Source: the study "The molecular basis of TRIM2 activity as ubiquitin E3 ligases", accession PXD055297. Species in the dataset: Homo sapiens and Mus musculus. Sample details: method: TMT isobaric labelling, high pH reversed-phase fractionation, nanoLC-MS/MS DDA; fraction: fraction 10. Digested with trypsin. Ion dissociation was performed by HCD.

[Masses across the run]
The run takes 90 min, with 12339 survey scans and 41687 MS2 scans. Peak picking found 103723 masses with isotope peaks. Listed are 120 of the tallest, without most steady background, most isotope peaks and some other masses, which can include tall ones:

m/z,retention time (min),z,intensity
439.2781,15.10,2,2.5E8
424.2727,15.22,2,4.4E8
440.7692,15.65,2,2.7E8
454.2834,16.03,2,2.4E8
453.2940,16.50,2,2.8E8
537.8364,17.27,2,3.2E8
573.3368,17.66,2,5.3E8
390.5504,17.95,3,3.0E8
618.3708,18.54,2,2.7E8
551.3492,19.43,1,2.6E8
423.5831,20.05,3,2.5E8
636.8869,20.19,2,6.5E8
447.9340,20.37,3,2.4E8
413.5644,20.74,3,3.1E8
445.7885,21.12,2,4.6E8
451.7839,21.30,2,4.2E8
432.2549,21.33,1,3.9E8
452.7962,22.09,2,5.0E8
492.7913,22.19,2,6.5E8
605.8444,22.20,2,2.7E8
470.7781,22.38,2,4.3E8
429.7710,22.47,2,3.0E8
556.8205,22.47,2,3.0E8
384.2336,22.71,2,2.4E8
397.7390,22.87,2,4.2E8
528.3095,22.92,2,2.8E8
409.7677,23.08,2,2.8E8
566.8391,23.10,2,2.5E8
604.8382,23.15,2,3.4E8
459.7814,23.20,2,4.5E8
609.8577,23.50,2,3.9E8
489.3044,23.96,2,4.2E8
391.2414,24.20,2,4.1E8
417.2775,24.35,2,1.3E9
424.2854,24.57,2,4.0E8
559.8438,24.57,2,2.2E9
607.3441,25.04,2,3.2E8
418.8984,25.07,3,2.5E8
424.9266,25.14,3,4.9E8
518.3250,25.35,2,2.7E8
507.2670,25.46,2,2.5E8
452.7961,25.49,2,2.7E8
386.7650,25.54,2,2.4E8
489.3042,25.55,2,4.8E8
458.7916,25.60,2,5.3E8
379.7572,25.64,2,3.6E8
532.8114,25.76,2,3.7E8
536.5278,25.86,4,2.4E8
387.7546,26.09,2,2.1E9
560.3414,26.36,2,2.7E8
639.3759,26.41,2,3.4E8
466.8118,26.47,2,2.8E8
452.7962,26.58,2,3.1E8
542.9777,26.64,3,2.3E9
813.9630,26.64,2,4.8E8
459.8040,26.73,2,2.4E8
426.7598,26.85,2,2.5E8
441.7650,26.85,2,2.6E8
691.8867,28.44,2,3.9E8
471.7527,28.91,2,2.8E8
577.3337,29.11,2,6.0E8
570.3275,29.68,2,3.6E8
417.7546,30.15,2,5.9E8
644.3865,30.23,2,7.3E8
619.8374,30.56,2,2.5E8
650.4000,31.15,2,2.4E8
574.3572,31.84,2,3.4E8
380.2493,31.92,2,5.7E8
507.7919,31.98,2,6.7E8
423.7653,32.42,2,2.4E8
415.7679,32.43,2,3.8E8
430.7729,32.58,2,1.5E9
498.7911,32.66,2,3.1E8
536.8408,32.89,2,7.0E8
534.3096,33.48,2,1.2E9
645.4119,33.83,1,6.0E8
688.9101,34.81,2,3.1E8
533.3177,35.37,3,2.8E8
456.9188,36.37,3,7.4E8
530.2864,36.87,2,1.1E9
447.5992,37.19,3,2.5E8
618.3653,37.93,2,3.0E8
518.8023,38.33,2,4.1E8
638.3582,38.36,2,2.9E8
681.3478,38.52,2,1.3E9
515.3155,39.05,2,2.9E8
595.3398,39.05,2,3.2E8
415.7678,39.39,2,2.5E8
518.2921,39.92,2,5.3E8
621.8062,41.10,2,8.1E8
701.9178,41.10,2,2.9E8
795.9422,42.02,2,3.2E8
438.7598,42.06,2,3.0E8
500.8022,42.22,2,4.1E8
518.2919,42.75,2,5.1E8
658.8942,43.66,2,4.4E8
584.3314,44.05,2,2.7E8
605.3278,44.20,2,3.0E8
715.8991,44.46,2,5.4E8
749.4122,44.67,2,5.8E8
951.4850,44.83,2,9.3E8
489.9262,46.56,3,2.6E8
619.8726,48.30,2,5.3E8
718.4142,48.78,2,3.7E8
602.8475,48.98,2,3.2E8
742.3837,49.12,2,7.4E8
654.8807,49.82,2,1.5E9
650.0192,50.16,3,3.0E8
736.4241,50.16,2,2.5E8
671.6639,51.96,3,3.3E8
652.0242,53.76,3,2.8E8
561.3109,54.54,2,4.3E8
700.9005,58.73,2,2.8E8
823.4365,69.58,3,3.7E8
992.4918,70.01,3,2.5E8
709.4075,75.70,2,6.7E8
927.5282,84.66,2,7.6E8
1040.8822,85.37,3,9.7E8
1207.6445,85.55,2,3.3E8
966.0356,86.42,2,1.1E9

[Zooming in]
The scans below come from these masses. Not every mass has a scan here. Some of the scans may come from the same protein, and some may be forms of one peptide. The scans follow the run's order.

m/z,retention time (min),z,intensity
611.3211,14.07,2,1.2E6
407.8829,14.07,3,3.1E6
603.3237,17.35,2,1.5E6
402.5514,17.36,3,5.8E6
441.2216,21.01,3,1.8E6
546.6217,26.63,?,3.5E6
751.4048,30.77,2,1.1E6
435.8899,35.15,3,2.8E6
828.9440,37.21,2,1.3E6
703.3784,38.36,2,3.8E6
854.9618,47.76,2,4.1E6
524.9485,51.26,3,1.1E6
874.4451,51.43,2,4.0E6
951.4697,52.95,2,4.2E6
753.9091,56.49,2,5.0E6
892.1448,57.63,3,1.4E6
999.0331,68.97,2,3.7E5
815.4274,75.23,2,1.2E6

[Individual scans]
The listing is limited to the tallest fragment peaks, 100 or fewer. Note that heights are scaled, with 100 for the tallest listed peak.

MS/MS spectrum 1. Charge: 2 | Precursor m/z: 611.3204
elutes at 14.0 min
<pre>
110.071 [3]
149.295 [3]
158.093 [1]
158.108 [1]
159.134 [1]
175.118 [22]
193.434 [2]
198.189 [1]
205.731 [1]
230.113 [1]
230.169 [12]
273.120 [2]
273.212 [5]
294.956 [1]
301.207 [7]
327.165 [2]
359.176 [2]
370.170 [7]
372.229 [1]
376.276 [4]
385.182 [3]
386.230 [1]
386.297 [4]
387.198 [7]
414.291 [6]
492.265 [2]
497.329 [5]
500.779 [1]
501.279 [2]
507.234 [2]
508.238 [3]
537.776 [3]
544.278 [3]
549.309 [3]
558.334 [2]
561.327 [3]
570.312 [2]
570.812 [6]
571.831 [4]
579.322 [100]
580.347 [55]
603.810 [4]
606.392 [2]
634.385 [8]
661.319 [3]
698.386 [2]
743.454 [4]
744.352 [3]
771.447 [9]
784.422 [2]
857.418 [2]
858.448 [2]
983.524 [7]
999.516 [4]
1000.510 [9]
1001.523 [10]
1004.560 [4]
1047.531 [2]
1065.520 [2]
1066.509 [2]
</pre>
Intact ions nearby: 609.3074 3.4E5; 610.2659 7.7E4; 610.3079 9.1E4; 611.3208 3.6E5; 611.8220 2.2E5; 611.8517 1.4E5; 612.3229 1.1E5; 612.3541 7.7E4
Identified fragments: 175.118 -> y_1, 387.198 -> y_3, 661.319 -> y_5, 301.207 -> b_1, 414.291 -> b_2, 561.327 -> b_3, 698.386 -> b_4, 1047.531 -> b_7, 158.093 -> y_1-NH3, 273.120 -> y_2-NH3, 370.170 -> y_3-NH3, 507.234 -> y_4-NH3, 744.352 -> y_6-CH4SO, 497.329 -> b_3-CH4SO, 634.385 -> b_4-CH4SO, 771.447 -> b_5-CH4SO, 983.524 -> b_7-CH4SO, 273.212 -> a_1, 386.297 -> a_2, 579.322 -> parent-CH4SO++, 110.071 -> H immonium, 230.169 -> whole tag
Sequence: (+229.16)-ALM(+15.99)HHPDR
Certainty: 99%

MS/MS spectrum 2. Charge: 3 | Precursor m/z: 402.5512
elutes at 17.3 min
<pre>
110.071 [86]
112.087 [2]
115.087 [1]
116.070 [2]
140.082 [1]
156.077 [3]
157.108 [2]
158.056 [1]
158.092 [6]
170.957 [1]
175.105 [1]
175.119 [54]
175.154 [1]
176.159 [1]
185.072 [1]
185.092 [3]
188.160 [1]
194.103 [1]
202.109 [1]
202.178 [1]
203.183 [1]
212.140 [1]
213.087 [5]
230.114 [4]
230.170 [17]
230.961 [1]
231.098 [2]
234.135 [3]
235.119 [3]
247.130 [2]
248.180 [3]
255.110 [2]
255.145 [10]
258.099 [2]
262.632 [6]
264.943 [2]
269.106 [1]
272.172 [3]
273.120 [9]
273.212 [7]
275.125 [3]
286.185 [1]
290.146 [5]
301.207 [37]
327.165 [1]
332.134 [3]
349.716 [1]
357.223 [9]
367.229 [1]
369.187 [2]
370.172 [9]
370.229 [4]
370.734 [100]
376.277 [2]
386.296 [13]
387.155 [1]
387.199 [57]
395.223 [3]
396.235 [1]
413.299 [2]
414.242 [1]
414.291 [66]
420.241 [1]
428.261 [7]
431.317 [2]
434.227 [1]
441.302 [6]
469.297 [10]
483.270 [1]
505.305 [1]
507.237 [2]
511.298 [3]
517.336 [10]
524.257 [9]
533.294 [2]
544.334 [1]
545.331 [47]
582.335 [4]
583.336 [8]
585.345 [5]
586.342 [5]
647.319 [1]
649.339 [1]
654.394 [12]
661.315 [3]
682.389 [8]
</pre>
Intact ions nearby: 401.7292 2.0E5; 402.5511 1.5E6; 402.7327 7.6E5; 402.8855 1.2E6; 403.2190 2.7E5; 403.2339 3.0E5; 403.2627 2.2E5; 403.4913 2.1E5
Relative to scan 1, the neutral mass is about 15.99 Da lighter. Recurring here: scan 1's b_1, b_2, y_1, y_3 and y_5. Moved by the same mass: that scan's b_3 to 545.331, b_4 to 682.389.
Identified fragments: 175.119 -> y_1, 290.146 -> y_2, 387.199 -> y_3, 194.103 -> y_3++, 524.257 -> y_4, 262.632 -> y_4++, 661.315 -> y_5, 301.207 -> b_1, 414.291 -> b_2, 545.331 -> b_3, 682.389 -> b_4, 157.108 -> y_1-H2O, 158.092 -> y_1-NH3, 273.120 -> y_2-NH3, 369.187 -> y_3-H2O, 370.172 -> y_3-NH3, 273.212 -> a_1, 386.296 -> a_2, 517.336 -> a_3, 654.394 -> a_4, 185.092 -> internal PD-CO, 213.087 -> internal PD, 235.119 -> internal HP, 247.130 -> internal HH-CO, 269.106 -> internal MH, 275.125 -> internal HH, 110.071 -> H immonium, 112.087 -> R-NH3 immonium, 230.170 -> whole tag
Sequence: (+229.16)-ALMHHPDR
Certainty: 99%

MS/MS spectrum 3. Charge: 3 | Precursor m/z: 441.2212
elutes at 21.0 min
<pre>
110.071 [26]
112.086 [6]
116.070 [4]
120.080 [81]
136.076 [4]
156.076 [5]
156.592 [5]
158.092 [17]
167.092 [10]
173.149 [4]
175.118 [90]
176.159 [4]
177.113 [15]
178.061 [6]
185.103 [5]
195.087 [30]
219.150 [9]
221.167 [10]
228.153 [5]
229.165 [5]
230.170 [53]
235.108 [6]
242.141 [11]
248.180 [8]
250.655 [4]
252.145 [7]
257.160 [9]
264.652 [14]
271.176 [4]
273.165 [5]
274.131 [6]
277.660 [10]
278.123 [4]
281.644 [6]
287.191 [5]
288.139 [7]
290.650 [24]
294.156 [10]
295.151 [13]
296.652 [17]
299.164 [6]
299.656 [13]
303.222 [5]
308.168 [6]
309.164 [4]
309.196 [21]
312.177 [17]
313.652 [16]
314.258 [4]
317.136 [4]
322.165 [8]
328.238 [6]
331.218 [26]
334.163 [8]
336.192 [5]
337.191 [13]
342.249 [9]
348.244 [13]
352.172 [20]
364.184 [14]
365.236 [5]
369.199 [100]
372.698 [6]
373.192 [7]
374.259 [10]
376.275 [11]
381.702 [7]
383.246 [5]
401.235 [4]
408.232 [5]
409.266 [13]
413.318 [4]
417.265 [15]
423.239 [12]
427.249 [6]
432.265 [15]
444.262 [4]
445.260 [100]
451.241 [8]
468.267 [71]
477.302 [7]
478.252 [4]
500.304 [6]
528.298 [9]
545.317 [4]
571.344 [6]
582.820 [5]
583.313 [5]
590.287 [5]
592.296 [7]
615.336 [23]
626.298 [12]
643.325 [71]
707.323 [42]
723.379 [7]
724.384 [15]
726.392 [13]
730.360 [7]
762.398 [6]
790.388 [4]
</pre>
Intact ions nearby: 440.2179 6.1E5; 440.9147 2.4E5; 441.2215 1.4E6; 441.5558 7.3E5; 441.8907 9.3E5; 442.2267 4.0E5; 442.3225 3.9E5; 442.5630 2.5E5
Identified fragments: 175.118 -> y_1, 312.177 -> y_2, 156.592 -> y_2++, 369.199 -> y_3, 185.103 -> y_3++, 468.267 -> y_4, 615.336 -> y_5, 308.168 -> y_5++, 730.360 -> y_6, 331.218 -> b_1, 445.260 -> b_2, 592.296 -> b_3, 707.323 -> b_4, 158.092 -> y_1-NH3, 295.151 -> y_2-NH3, 352.172 -> y_3-NH3, 451.241 -> y_4-NH3, 299.656 -> y_5-NH3++, 427.249 -> b_2-H2O, 528.298 -> b_3-CH4SO, 643.325 -> b_4-CH4SO, 790.388 -> b_5-CH4SO, 303.222 -> a_1, 417.265 -> a_2, 167.092 -> internal GH-CO, 195.087 -> internal GH, 294.156 -> internal VGH, 110.071 -> H immonium, 112.086 -> R-NH3 immonium, 120.080 -> F immonium, 230.170 -> whole tag
Sequence: (+229.16)-TNM(+15.99)DFVGHR
Certainty: 99%

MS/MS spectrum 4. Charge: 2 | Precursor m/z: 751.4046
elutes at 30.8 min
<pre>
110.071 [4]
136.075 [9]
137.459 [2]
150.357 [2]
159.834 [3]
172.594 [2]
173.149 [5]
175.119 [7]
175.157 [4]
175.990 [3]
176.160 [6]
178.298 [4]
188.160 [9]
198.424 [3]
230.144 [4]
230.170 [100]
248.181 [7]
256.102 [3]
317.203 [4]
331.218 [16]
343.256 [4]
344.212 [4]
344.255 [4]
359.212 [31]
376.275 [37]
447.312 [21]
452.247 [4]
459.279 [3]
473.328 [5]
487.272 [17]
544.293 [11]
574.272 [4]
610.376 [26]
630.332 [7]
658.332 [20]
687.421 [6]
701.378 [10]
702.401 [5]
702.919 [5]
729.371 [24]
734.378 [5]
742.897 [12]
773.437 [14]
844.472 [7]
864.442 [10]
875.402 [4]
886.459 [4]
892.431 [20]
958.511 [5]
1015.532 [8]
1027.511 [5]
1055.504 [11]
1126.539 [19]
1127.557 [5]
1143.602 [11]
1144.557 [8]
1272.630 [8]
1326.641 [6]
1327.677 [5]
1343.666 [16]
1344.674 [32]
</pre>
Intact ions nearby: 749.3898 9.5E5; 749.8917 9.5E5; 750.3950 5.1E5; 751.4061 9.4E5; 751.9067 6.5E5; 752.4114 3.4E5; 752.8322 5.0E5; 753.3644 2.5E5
Identified fragments: 376.275 -> y_1, 447.312 -> y_2, 610.376 -> y_3, 773.437 -> y_4, 844.472 -> y_5, 958.511 -> y_6, 1015.532 -> y_7, 1143.602 -> y_8, 359.212 -> b_1, 487.272 -> b_2, 544.293 -> b_3, 658.332 -> b_4, 729.371 -> b_5, 892.431 -> b_6, 1055.504 -> b_7, 1126.539 -> b_8, 875.402 -> b_6-NH3, 331.218 -> a_1, 459.279 -> a_2, 701.378 -> a_5, 864.442 -> a_6, 742.897 -> parent-NH3++, 136.075 -> Y immonium, 230.170 -> whole tag
Sequence: (+229.16)-EQGNAYYAK(+229.16)
Certainty: 99%

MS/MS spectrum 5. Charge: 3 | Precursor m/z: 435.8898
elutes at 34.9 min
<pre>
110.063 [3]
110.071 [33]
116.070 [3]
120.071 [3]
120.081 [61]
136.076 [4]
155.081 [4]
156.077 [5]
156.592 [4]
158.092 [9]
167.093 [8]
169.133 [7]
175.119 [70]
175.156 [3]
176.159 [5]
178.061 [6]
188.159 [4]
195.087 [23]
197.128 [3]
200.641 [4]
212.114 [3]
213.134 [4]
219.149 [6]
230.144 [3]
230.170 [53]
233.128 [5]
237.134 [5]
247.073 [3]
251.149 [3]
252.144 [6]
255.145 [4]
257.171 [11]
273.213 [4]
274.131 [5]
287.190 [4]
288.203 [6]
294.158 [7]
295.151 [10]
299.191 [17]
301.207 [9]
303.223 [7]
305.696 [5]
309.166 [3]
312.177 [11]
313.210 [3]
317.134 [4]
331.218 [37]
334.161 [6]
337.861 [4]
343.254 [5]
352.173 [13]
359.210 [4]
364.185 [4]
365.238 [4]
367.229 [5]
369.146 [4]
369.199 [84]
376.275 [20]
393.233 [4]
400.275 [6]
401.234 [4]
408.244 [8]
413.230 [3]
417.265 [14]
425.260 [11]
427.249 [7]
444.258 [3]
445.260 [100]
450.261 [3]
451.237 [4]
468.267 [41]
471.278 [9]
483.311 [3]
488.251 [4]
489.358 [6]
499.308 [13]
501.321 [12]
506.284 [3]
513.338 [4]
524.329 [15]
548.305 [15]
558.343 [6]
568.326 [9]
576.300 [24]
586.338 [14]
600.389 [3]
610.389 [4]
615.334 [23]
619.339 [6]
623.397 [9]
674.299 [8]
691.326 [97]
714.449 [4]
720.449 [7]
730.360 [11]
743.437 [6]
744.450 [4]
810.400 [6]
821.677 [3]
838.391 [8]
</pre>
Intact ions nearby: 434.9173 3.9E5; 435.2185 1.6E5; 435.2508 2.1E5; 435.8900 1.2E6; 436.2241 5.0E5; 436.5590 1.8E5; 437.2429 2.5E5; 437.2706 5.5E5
Against scan 3, the neutral mass is about 15.99 Da lighter. The peaks in common include that scan's b_2, y_1, y_2, y_2++, y_3, y_4, y_5 and y_6. Moved by the same mass: that scan's b_3 to 576.300, b_4 to 691.326.
Identified fragments: 175.119 -> y_1, 312.177 -> y_2, 156.592 -> y_2++, 369.199 -> y_3, 468.267 -> y_4, 615.334 -> y_5, 730.360 -> y_6, 331.218 -> b_1, 445.260 -> b_2, 576.300 -> b_3, 691.326 -> b_4, 838.391 -> b_5, 158.092 -> y_1-NH3, 295.151 -> y_2-NH3, 352.173 -> y_3-NH3, 451.237 -> y_4-NH3, 427.249 -> b_2-H2O, 674.299 -> b_4-NH3, 303.223 -> a_1, 417.265 -> a_2, 548.305 -> a_3, 810.400 -> a_5, 167.093 -> internal GH-CO, 195.087 -> internal GH, 247.073 -> internal MD, 110.071 -> H immonium, 120.081 -> F immonium, 230.170 -> whole tag
Sequence: (+229.16)-TNMDFVGHR
Certainty: 99%

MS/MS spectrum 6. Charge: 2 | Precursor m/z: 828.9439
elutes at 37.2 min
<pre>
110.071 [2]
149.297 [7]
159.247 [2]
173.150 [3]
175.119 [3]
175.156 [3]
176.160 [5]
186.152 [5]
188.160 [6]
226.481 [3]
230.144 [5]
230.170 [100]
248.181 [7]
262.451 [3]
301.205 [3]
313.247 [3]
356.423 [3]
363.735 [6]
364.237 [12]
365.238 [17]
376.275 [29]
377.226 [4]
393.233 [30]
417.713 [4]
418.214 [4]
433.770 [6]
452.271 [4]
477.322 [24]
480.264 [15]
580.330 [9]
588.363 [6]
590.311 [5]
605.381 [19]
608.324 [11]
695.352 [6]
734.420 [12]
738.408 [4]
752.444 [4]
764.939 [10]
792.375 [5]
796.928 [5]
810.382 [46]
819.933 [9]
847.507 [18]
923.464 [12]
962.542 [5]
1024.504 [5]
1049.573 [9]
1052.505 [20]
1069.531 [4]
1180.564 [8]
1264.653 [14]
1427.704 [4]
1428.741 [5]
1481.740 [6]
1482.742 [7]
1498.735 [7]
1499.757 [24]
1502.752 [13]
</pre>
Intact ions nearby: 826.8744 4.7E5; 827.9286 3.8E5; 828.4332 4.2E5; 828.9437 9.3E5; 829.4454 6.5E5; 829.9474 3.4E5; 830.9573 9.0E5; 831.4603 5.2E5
Identified fragments: 376.275 -> y_1, 477.322 -> y_2, 605.381 -> y_3, 734.420 -> y_4, 847.507 -> y_5, 962.542 -> y_6, 1049.573 -> y_7, 1264.653 -> y_9, 393.233 -> b_1, 480.264 -> b_2, 608.324 -> b_3, 695.352 -> b_4, 810.382 -> b_5, 923.464 -> b_6, 1052.505 -> b_7, 1180.564 -> b_8, 590.311 -> b_3-H2O, 792.375 -> b_5-H2O, 365.238 -> a_1, 452.271 -> a_2, 580.330 -> a_3, 819.933 -> parent-H2O++, 230.170 -> whole tag
Sequence: (+229.16)-YSQSDLEQTK(+229.16)
Certainty: 99%

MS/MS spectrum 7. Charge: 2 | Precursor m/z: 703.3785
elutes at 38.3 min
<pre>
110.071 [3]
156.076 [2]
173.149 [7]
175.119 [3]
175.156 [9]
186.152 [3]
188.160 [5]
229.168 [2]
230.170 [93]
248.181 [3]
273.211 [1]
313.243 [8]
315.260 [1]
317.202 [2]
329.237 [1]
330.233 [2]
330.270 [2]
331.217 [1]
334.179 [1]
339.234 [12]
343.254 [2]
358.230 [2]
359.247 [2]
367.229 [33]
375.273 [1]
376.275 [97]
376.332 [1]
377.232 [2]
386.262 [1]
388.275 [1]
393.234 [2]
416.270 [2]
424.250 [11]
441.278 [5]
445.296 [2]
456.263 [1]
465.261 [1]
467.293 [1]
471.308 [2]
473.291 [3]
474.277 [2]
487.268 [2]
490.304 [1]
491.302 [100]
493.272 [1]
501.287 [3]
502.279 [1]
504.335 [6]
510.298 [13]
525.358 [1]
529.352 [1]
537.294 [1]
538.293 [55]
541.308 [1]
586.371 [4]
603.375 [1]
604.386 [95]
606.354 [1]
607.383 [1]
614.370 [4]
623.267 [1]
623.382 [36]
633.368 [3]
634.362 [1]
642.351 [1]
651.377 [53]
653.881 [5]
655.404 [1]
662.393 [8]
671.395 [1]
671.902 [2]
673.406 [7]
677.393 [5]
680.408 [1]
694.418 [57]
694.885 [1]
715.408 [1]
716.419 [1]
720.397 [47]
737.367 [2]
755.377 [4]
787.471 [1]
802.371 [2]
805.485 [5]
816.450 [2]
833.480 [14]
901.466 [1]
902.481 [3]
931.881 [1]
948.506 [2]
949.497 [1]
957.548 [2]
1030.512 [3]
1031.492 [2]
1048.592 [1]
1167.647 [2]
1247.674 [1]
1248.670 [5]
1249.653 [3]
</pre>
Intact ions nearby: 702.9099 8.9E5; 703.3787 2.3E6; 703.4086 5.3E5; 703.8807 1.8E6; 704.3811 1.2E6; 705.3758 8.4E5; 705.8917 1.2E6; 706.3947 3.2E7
Identified fragments: 376.275 -> y_1, 491.302 -> y_2, 604.386 -> y_3, 755.377 -> y_4, 367.229 -> b_1, 424.250 -> b_2, 538.293 -> b_3, 651.377 -> b_4, 802.371 -> b_5, 359.247 -> y_1-NH3, 473.291 -> y_2-H2O, 474.277 -> y_2-NH3, 586.371 -> y_3-H2O, 737.367 -> y_4-H2O, 633.368 -> b_4-H2O, 339.234 -> a_1, 510.298 -> a_3, 623.382 -> a_4, 110.071 -> H immonium, 230.170 -> whole tag
Sequence: (+229.16)-HGNLC(+47.98)LDK(+229.16)
Certainty: 90%

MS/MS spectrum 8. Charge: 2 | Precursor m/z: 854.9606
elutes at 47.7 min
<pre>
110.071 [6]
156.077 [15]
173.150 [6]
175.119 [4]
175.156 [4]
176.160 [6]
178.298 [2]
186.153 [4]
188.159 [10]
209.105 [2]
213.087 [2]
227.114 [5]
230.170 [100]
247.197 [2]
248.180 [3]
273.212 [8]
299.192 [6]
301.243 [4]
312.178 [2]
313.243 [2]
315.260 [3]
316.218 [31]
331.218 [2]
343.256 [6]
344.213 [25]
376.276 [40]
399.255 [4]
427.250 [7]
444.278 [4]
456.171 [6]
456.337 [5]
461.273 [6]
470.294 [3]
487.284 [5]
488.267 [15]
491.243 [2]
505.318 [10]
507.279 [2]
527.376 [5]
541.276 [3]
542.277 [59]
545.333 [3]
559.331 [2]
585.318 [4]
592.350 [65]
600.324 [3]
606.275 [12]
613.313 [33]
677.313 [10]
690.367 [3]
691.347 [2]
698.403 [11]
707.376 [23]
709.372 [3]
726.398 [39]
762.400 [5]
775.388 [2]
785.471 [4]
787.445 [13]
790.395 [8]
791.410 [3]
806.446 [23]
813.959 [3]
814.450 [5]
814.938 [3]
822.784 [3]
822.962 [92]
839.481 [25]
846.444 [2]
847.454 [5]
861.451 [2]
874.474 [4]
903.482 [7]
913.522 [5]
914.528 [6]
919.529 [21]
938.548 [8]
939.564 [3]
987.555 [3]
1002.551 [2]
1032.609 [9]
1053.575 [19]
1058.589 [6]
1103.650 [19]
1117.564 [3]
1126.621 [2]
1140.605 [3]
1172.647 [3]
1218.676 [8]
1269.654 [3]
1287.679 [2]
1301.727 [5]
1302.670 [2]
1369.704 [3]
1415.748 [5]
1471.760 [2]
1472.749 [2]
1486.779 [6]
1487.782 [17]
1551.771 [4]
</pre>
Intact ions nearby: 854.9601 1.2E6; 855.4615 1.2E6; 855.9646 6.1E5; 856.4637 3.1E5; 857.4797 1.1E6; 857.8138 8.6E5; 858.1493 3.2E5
Identified fragments: 376.276 -> y_1, 505.318 -> y_2, 592.350 -> y_3, 707.376 -> y_4, 806.446 -> y_5, 919.529 -> y_6, 1032.609 -> y_7, 1103.650 -> y_8, 1218.676 -> y_9, 344.213 -> b_1, 491.243 -> b_2, 606.275 -> b_3, 677.313 -> b_4, 790.395 -> b_5, 903.482 -> b_6, 1002.551 -> b_7, 427.250 -> b_2-CH4SO, 542.277 -> b_3-CH4SO, 613.313 -> b_4-CH4SO, 726.398 -> b_5-CH4SO, 839.481 -> b_6-CH4SO, 938.548 -> b_7-CH4SO, 1053.575 -> b_8-CH4SO, 1140.605 -> b_9-CH4SO, 1269.654 -> b_10-CH4SO, 316.218 -> a_1, 762.400 -> a_5, 822.962 -> parent-CH4SO++, 846.444 -> parent-NH3++, 230.170 -> whole tag
Sequence: (+229.16)-NM(+15.99)DAIIVDSEK(+229.16)
Certainty: 99%

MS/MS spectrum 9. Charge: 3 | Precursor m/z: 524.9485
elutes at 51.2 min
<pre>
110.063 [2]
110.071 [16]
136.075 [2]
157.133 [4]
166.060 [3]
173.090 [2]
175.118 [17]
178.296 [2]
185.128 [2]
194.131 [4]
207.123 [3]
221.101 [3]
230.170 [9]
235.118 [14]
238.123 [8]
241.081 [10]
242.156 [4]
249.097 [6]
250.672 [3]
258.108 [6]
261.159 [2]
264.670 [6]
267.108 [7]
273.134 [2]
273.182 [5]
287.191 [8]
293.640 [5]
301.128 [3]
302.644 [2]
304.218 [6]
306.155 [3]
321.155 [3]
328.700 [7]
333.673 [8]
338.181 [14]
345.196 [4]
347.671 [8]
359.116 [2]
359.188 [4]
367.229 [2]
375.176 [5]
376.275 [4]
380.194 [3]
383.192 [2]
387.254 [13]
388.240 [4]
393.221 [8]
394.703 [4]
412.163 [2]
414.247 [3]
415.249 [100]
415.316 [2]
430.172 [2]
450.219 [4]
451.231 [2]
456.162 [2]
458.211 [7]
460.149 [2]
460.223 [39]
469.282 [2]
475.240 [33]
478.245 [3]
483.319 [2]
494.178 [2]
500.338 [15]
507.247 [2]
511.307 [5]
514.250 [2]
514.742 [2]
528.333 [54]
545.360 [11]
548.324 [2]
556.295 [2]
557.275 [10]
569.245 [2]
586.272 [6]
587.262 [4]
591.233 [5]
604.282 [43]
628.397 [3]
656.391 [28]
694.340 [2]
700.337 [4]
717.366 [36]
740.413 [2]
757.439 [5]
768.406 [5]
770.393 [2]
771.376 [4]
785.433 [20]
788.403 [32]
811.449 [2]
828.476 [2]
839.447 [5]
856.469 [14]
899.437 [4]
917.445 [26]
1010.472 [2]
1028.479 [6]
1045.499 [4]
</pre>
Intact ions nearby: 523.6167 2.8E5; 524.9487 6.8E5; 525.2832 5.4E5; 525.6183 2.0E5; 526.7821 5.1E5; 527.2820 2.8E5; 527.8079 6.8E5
Identified fragments: 175.118 -> y_1, 338.181 -> y_2, 475.240 -> y_3, 238.123 -> y_3++, 604.282 -> y_4, 302.644 -> y_4++, 717.366 -> y_5, 359.188 -> y_5++, 788.403 -> y_6, 394.703 -> y_6++, 917.445 -> y_7, 1045.499 -> y_8, 287.191 -> b_1, 415.249 -> b_2, 528.333 -> b_3, 656.391 -> b_4, 785.433 -> b_5, 856.469 -> b_6, 321.155 -> y_2-NH3, 458.211 -> y_3-NH3, 586.272 -> y_4-H2O, 293.640 -> y_4-H2O++, 700.337 -> y_5-NH3, 770.393 -> y_6-H2O, 771.376 -> y_6-NH3, 899.437 -> y_7-H2O, 450.219 -> y_7-H2O++, 1028.479 -> y_8-NH3, 514.250 -> y_8-H2O++, 514.742 -> y_8-NH3++, 511.307 -> b_3-NH3, 768.406 -> b_5-NH3, 839.447 -> b_6-NH3, 387.254 -> a_2, 500.338 -> a_3, 628.397 -> a_4, 757.439 -> a_5, 828.476 -> a_6, 157.133 -> internal AI-CO, 185.128 -> internal AI, 249.097 -> internal EH-H2O, 258.108 -> internal QE, 267.108 -> internal EH, 273.134 -> internal HY-CO, 301.128 -> internal HY, 380.194 -> internal IEH, 412.163 -> internal EHY-H2O, 430.172 -> internal EHY, 451.231 -> internal AIEH, 110.071 -> H immonium, 136.075 -> Y immonium, 230.170 -> whole tag
Sequence: (+229.16)-GQLQEAIEHYR
Certainty: 99%

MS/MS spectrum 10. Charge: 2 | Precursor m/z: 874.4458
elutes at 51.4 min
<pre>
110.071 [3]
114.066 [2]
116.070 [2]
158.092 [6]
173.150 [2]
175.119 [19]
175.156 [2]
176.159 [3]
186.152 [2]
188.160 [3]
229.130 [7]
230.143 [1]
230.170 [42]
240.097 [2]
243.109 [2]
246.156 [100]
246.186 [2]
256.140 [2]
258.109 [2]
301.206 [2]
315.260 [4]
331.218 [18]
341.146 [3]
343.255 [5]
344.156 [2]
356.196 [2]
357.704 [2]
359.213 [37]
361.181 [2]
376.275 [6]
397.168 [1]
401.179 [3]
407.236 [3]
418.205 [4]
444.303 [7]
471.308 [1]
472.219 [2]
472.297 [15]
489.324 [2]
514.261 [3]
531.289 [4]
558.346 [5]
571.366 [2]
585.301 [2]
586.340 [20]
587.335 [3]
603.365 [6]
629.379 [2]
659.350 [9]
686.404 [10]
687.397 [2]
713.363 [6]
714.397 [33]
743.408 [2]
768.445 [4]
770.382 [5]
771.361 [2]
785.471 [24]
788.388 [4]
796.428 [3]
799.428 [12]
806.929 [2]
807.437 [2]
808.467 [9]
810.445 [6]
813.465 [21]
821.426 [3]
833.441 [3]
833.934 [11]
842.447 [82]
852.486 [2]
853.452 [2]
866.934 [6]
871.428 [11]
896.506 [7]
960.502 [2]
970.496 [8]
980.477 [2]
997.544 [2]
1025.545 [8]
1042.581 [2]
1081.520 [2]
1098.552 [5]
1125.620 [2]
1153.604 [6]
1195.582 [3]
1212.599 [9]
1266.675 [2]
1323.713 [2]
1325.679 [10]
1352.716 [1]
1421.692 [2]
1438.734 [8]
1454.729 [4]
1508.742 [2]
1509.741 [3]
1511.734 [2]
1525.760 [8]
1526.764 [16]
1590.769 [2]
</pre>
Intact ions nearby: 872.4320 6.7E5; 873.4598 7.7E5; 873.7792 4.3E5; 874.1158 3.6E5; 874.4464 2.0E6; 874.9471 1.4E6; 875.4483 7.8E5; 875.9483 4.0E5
Identified fragments: 175.119 -> y_1, 246.156 -> y_2, 361.181 -> y_3, 418.205 -> y_4, 531.289 -> y_5, 659.350 -> y_6, 788.388 -> y_7, 359.213 -> b_1, 472.297 -> b_2, 586.340 -> b_3, 714.397 -> b_4, 813.465 -> b_5, 960.502 -> b_6, 158.092 -> y_1-NH3, 229.130 -> y_2-NH3, 344.156 -> y_3-NH3, 401.179 -> y_4-NH3, 514.261 -> y_5-NH3, 770.382 -> y_7-H2O, 771.361 -> y_7-NH3, 871.428 -> y_8-CH4SO, 970.496 -> y_9-CH4SO, 1098.552 -> y_10-CH4SO, 1212.599 -> y_11-CH4SO, 1325.679 -> y_12-CH4SO, 896.506 -> b_6-CH4SO, 1025.545 -> b_7-CH4SO, 1153.604 -> b_8-CH4SO, 1323.713 -> b_10-CH4SO, 1438.734 -> b_11-CH4SO, 331.218 -> a_1, 444.303 -> a_2, 558.346 -> a_3, 686.404 -> a_4, 785.471 -> a_5, 842.447 -> parent-CH4SO++, 240.097 -> internal EQ-H2O, 243.109 -> internal NQ, 258.109 -> internal EQ, 356.196 -> internal LNQ, 230.170 -> whole tag
Sequence: (+229.16)-ELNQVM(+15.99)EQLGDAR
Certainty: 99%

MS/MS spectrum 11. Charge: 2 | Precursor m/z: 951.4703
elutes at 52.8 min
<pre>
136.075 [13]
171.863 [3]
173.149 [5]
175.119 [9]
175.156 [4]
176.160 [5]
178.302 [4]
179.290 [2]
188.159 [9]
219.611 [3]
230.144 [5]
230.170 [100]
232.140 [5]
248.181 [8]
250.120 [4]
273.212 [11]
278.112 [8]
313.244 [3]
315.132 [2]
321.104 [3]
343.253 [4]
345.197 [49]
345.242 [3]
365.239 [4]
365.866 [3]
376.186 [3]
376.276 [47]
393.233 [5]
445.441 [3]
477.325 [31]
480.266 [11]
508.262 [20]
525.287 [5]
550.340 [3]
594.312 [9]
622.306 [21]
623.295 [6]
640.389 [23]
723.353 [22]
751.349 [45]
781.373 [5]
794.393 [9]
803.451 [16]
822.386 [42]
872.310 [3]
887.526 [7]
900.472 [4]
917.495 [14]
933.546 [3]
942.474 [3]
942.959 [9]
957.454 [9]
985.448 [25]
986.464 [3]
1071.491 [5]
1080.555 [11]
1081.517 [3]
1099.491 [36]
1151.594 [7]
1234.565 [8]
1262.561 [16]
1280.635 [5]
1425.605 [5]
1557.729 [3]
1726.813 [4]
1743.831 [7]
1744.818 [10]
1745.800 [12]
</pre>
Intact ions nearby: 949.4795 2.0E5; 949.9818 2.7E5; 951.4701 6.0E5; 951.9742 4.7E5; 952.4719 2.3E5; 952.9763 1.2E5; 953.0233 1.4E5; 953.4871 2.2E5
Identified fragments: 376.276 -> y_1, 477.325 -> y_2, 640.389 -> y_3, 803.451 -> y_4, 917.495 -> y_5, 1080.555 -> y_6, 1151.594 -> y_7, 1280.635 -> y_8, 345.197 -> b_1, 508.262 -> b_2, 622.306 -> b_3, 751.349 -> b_4, 822.386 -> b_5, 985.448 -> b_6, 1099.491 -> b_7, 1262.561 -> b_8, 1425.605 -> b_9, 900.472 -> y_5-NH3, 480.266 -> a_2, 594.312 -> a_3, 723.353 -> a_4, 794.393 -> a_5, 957.454 -> a_6, 1071.491 -> a_7, 1234.565 -> a_8, 942.474 -> parent-H2O++, 942.959 -> parent-NH3++, 250.120 -> internal YN-CO, 278.112 -> internal YN, 315.132 -> internal NEA, 136.075 -> Y immonium, 230.170 -> whole tag
Sequence: (+229.16)-DYNEAYNYYTK(+229.16)
Certainty: 99%

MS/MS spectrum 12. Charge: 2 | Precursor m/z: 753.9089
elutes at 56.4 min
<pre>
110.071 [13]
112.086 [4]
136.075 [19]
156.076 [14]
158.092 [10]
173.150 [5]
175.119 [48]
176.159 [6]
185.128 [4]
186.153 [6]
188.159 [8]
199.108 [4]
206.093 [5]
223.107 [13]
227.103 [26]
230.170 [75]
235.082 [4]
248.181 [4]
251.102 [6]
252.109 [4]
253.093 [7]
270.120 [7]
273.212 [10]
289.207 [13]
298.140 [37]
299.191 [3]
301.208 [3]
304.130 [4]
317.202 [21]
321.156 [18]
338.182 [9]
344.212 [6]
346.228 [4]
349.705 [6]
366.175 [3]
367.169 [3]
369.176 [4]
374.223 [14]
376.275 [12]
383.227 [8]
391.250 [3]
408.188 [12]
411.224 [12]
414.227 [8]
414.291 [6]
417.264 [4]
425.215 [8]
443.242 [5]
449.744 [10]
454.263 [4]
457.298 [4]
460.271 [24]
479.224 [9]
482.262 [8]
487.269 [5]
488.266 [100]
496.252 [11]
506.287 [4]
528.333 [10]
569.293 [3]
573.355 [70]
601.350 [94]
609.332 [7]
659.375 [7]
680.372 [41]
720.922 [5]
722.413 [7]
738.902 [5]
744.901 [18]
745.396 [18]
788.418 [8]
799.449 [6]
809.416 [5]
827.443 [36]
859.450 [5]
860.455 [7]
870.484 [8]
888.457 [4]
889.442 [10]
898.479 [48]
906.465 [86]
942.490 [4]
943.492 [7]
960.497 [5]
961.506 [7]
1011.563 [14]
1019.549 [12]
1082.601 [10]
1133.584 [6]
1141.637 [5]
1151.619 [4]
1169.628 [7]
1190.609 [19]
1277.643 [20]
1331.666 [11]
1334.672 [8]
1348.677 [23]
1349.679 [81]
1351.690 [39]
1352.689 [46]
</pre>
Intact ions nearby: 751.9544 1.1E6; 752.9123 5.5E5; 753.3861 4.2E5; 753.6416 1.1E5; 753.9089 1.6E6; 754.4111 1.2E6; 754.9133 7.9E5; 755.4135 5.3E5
Identified fragments: 175.119 -> y_1, 338.182 -> y_2, 425.215 -> y_3, 496.252 -> y_4, 609.332 -> y_5, 680.372 -> y_6, 809.416 -> y_7, 906.465 -> y_8, 1019.549 -> y_9, 1133.584 -> y_10, 1190.609 -> y_11, 317.202 -> b_1, 374.223 -> b_2, 488.266 -> b_3, 601.350 -> b_4, 827.443 -> b_6, 898.479 -> b_7, 1011.563 -> b_8, 1082.601 -> b_9, 1169.628 -> b_10, 158.092 -> y_1-NH3, 321.156 -> y_2-NH3, 408.188 -> y_3-NH3, 479.224 -> y_4-NH3, 888.457 -> y_8-H2O, 889.442 -> y_8-NH3, 1151.619 -> b_10-H2O, 289.207 -> a_1, 346.228 -> a_2, 460.271 -> a_3, 573.355 -> a_4, 799.449 -> a_6, 870.484 -> a_7, 1141.637 -> a_10, 744.901 -> parent-H2O++, 745.396 -> parent-NH3++, 185.128 -> internal AI, 199.108 -> internal PE-CO, 223.107 -> internal SY-CO, 227.103 -> internal PE, 251.102 -> internal SY, 298.140 -> internal PEA, 411.224 -> internal IPEA, 482.262 -> internal PEAIA, 569.293 -> internal PEAIAS, 112.086 -> R-NH3 immonium, 136.075 -> Y immonium, 230.170 -> whole tag
Sequence: (+229.16)-SGNIPEAIASYR
Certainty: 99%

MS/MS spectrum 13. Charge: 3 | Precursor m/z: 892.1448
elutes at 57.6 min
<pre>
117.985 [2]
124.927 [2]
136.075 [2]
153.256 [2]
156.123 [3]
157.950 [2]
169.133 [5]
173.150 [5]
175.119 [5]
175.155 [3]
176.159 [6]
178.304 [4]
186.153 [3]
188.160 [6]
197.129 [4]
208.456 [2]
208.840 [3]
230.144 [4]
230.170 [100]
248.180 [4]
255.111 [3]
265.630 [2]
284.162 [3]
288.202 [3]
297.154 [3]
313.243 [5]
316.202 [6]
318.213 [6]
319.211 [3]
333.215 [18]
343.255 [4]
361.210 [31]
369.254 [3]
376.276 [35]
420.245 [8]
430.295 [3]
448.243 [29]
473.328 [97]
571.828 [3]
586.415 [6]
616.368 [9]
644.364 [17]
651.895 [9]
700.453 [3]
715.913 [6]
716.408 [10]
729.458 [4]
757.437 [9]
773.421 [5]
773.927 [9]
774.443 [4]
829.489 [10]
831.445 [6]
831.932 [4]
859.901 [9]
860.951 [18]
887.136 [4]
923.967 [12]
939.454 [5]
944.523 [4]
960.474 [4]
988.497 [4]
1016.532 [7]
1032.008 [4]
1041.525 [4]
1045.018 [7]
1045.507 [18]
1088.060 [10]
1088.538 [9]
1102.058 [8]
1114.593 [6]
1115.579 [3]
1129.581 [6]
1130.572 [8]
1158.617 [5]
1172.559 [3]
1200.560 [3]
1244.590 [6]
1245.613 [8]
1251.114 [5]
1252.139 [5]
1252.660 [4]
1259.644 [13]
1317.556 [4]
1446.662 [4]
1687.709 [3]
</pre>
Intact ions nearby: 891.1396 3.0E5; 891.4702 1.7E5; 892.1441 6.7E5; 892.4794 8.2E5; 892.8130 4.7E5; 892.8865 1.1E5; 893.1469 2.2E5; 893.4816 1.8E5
Identified fragments: 376.276 -> y_1, 473.328 -> y_2, 586.415 -> y_3, 700.453 -> y_4, 829.489 -> y_5, 944.523 -> y_6, 715.913 -> y_8++, 773.421 -> y_9++, 361.210 -> b_1, 448.243 -> b_2, 644.364 -> b_4, 757.437 -> b_5, 1129.581 -> b_8, 1244.590 -> b_9, 1045.018 -> b_14++, 333.215 -> a_1, 420.245 -> a_2, 616.368 -> a_4, 284.162 -> internal SPV, 230.170 -> whole tag, 716.408 -> y_8++ isotope, 773.927 -> y_9++ isotope
Sequence: (+229.16)-MSPVLQEDDEK(+229.16)DENIPK(+229.16)
Certainty: 99%

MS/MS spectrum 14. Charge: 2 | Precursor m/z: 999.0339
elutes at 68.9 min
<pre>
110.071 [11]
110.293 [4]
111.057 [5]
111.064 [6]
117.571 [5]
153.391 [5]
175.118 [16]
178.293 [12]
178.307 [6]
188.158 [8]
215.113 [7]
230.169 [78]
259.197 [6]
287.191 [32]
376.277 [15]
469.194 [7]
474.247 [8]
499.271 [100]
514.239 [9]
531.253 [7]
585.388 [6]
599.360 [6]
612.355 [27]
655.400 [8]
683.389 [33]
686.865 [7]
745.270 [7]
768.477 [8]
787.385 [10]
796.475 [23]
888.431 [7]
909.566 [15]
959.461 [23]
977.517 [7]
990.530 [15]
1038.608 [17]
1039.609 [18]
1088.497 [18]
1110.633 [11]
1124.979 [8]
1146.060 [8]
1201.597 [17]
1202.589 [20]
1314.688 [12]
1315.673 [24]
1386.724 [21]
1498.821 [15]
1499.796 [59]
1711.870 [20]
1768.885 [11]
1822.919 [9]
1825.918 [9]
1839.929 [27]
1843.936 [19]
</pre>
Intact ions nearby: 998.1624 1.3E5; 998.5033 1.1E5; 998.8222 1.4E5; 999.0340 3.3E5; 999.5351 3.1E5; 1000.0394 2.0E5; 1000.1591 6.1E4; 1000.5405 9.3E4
Identified fragments: 175.118 -> y_1, 474.247 -> y_6, 531.253 -> y_7, 787.385 -> y_11, 888.431 -> y_12, 959.461 -> y_13, 1088.497 -> y_14, 1201.597 -> y_15, 1314.688 -> y_16, 1498.821 -> y_18, 287.191 -> b_1, 499.271 -> b_3, 612.355 -> b_4, 683.389 -> b_5, 796.475 -> b_6, 909.566 -> b_7, 1038.608 -> b_8, 1822.919 -> b_20, 215.113 -> y_2-NH3, 514.239 -> y_7-NH3, 259.197 -> a_1, 655.400 -> a_5, 768.477 -> a_6, 990.530 -> parent-NH3++, 230.169 -> whole tag, 1039.609 -> b_8 isotope
Sequence: (+229.16)-GPDLALLEATGGAAGGGGAGR
Certainty: 99%

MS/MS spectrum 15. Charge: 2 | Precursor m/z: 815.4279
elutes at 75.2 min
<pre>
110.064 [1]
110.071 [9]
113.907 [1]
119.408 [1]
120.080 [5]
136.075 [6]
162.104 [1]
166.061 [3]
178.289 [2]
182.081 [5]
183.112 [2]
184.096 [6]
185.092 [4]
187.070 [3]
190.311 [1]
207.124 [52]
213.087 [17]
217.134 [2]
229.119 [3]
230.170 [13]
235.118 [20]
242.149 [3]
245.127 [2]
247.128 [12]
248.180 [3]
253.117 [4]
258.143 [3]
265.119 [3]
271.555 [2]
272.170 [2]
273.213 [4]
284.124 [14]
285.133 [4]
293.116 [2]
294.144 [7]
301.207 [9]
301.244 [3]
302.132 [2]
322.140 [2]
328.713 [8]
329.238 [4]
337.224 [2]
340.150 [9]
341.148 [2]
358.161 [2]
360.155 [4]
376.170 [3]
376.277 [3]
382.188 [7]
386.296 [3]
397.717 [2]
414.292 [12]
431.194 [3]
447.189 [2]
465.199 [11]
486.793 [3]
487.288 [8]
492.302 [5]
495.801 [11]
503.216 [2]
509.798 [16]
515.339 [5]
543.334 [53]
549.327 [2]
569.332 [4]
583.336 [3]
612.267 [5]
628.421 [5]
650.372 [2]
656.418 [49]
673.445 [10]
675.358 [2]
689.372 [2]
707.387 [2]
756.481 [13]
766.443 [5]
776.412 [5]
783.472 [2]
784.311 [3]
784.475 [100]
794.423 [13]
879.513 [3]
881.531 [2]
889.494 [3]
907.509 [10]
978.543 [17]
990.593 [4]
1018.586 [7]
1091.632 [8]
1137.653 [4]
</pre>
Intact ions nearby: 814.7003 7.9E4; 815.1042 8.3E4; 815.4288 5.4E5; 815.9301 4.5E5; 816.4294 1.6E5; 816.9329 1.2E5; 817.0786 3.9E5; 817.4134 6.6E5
Identified fragments: 182.081 -> y_1, 253.117 -> y_2, 465.199 -> y_4, 612.267 -> y_5, 301.207 -> b_1, 414.292 -> b_2, 543.334 -> b_3, 656.418 -> b_4, 784.475 -> b_5, 881.531 -> b_6, 1018.586 -> b_7, 509.798 -> b_7++, 583.336 -> b_8++, 689.372 -> b_10++, 447.189 -> y_4-H2O, 273.213 -> a_1, 386.296 -> a_2, 515.339 -> a_3, 628.421 -> a_4, 756.481 -> a_5, 990.593 -> a_7, 185.092 -> internal PD-CO, 187.070 -> internal DA, 207.124 -> internal PH-CO, 213.087 -> internal PD, 217.134 -> internal FP-CO, 235.118 -> internal PH, 242.149 -> internal LQ, 245.127 -> internal FP, 284.124 -> internal PDA, 285.133 -> internal HF, 360.155 -> internal FPD, 382.188 -> internal PHF, 431.194 -> internal FPDA, 110.071 -> H immonium, 120.080 -> F immonium, 136.075 -> Y immonium, 230.170 -> whole tag
Sequence: (+229.16)-AIELQPHFPDAY
Certainty: 99%

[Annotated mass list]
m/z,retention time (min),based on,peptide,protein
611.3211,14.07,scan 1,(+229.16)-ALM(+15.99)HHPDR,Dnajc7
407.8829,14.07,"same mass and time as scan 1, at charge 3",(+229.16)-ALM(+15.99)HHPDR,Dnajc7
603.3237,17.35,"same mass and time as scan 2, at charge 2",(+229.16)-ALMHHPDR,Dnajc7
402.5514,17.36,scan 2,(+229.16)-ALMHHPDR,Dnajc7
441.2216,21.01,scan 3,(+229.16)-TNM(+15.99)DFVGHR,Hira
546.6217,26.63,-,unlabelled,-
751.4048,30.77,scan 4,(+229.16)-EQGNAYYAK(+229.16),Dnajc7
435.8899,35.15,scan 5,(+229.16)-TNMDFVGHR,Hira
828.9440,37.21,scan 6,(+229.16)-YSQSDLEQTK(+229.16),Smc1a
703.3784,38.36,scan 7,(+229.16)-HGNLC(+47.98)LDK(+229.16),Ogt
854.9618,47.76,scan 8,(+229.16)-NM(+15.99)DAIIVDSEK(+229.16),Smc1a
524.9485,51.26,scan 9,(+229.16)-GQLQEAIEHYR,Ogt
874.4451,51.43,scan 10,(+229.16)-ELNQVM(+15.99)EQLGDAR,Smc1a
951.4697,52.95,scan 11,(+229.16)-DYNEAYNYYTK(+229.16),Dnajc7
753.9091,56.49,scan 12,(+229.16)-SGNIPEAIASYR,Ogt
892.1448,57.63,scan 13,(+229.16)-MSPVLQEDDEK(+229.16)DENIPK(+229.16),Hira
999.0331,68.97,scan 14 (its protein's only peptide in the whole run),(+229.16)-GPDLALLEATGGAAGGGGAGR,Kctd13 (rests on one peptide)
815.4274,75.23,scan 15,(+229.16)-AIELQPHFPDAY,Ogt

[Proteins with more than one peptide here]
- Scans 1, 2, 4 and 11: 3 peptides of DnaJ homolog subfamily C member 7 (Dnajc7, Q9QYI3). These scans cover residues 33-41, 43-53 and 405-412 of its 494 residues.
- Scans 3, 5 and 13: 2 peptides of Protein HIRA (Hira, Q61666). These scans cover residues 45-61 and 260-268 of its 1015 residues.
- Scans 6, 8 and 10: 3 peptides of Structural maintenance of chromosomes protein 1A (Smc1a, Q9CU62). These scans cover residues 476-488, 541-551 and 714-723 of its 1233 residues.
- Scans 7, 9, 12 and 15: 4 peptides of UDP-N-acetylglucosamine--peptide N-acetylglucosaminyltransferase 110 kDa subunit (Ogt, Q8CGY8). These scans cover residues 103-113, 285-296, 442-453 and 527-534 of its 1046 residues.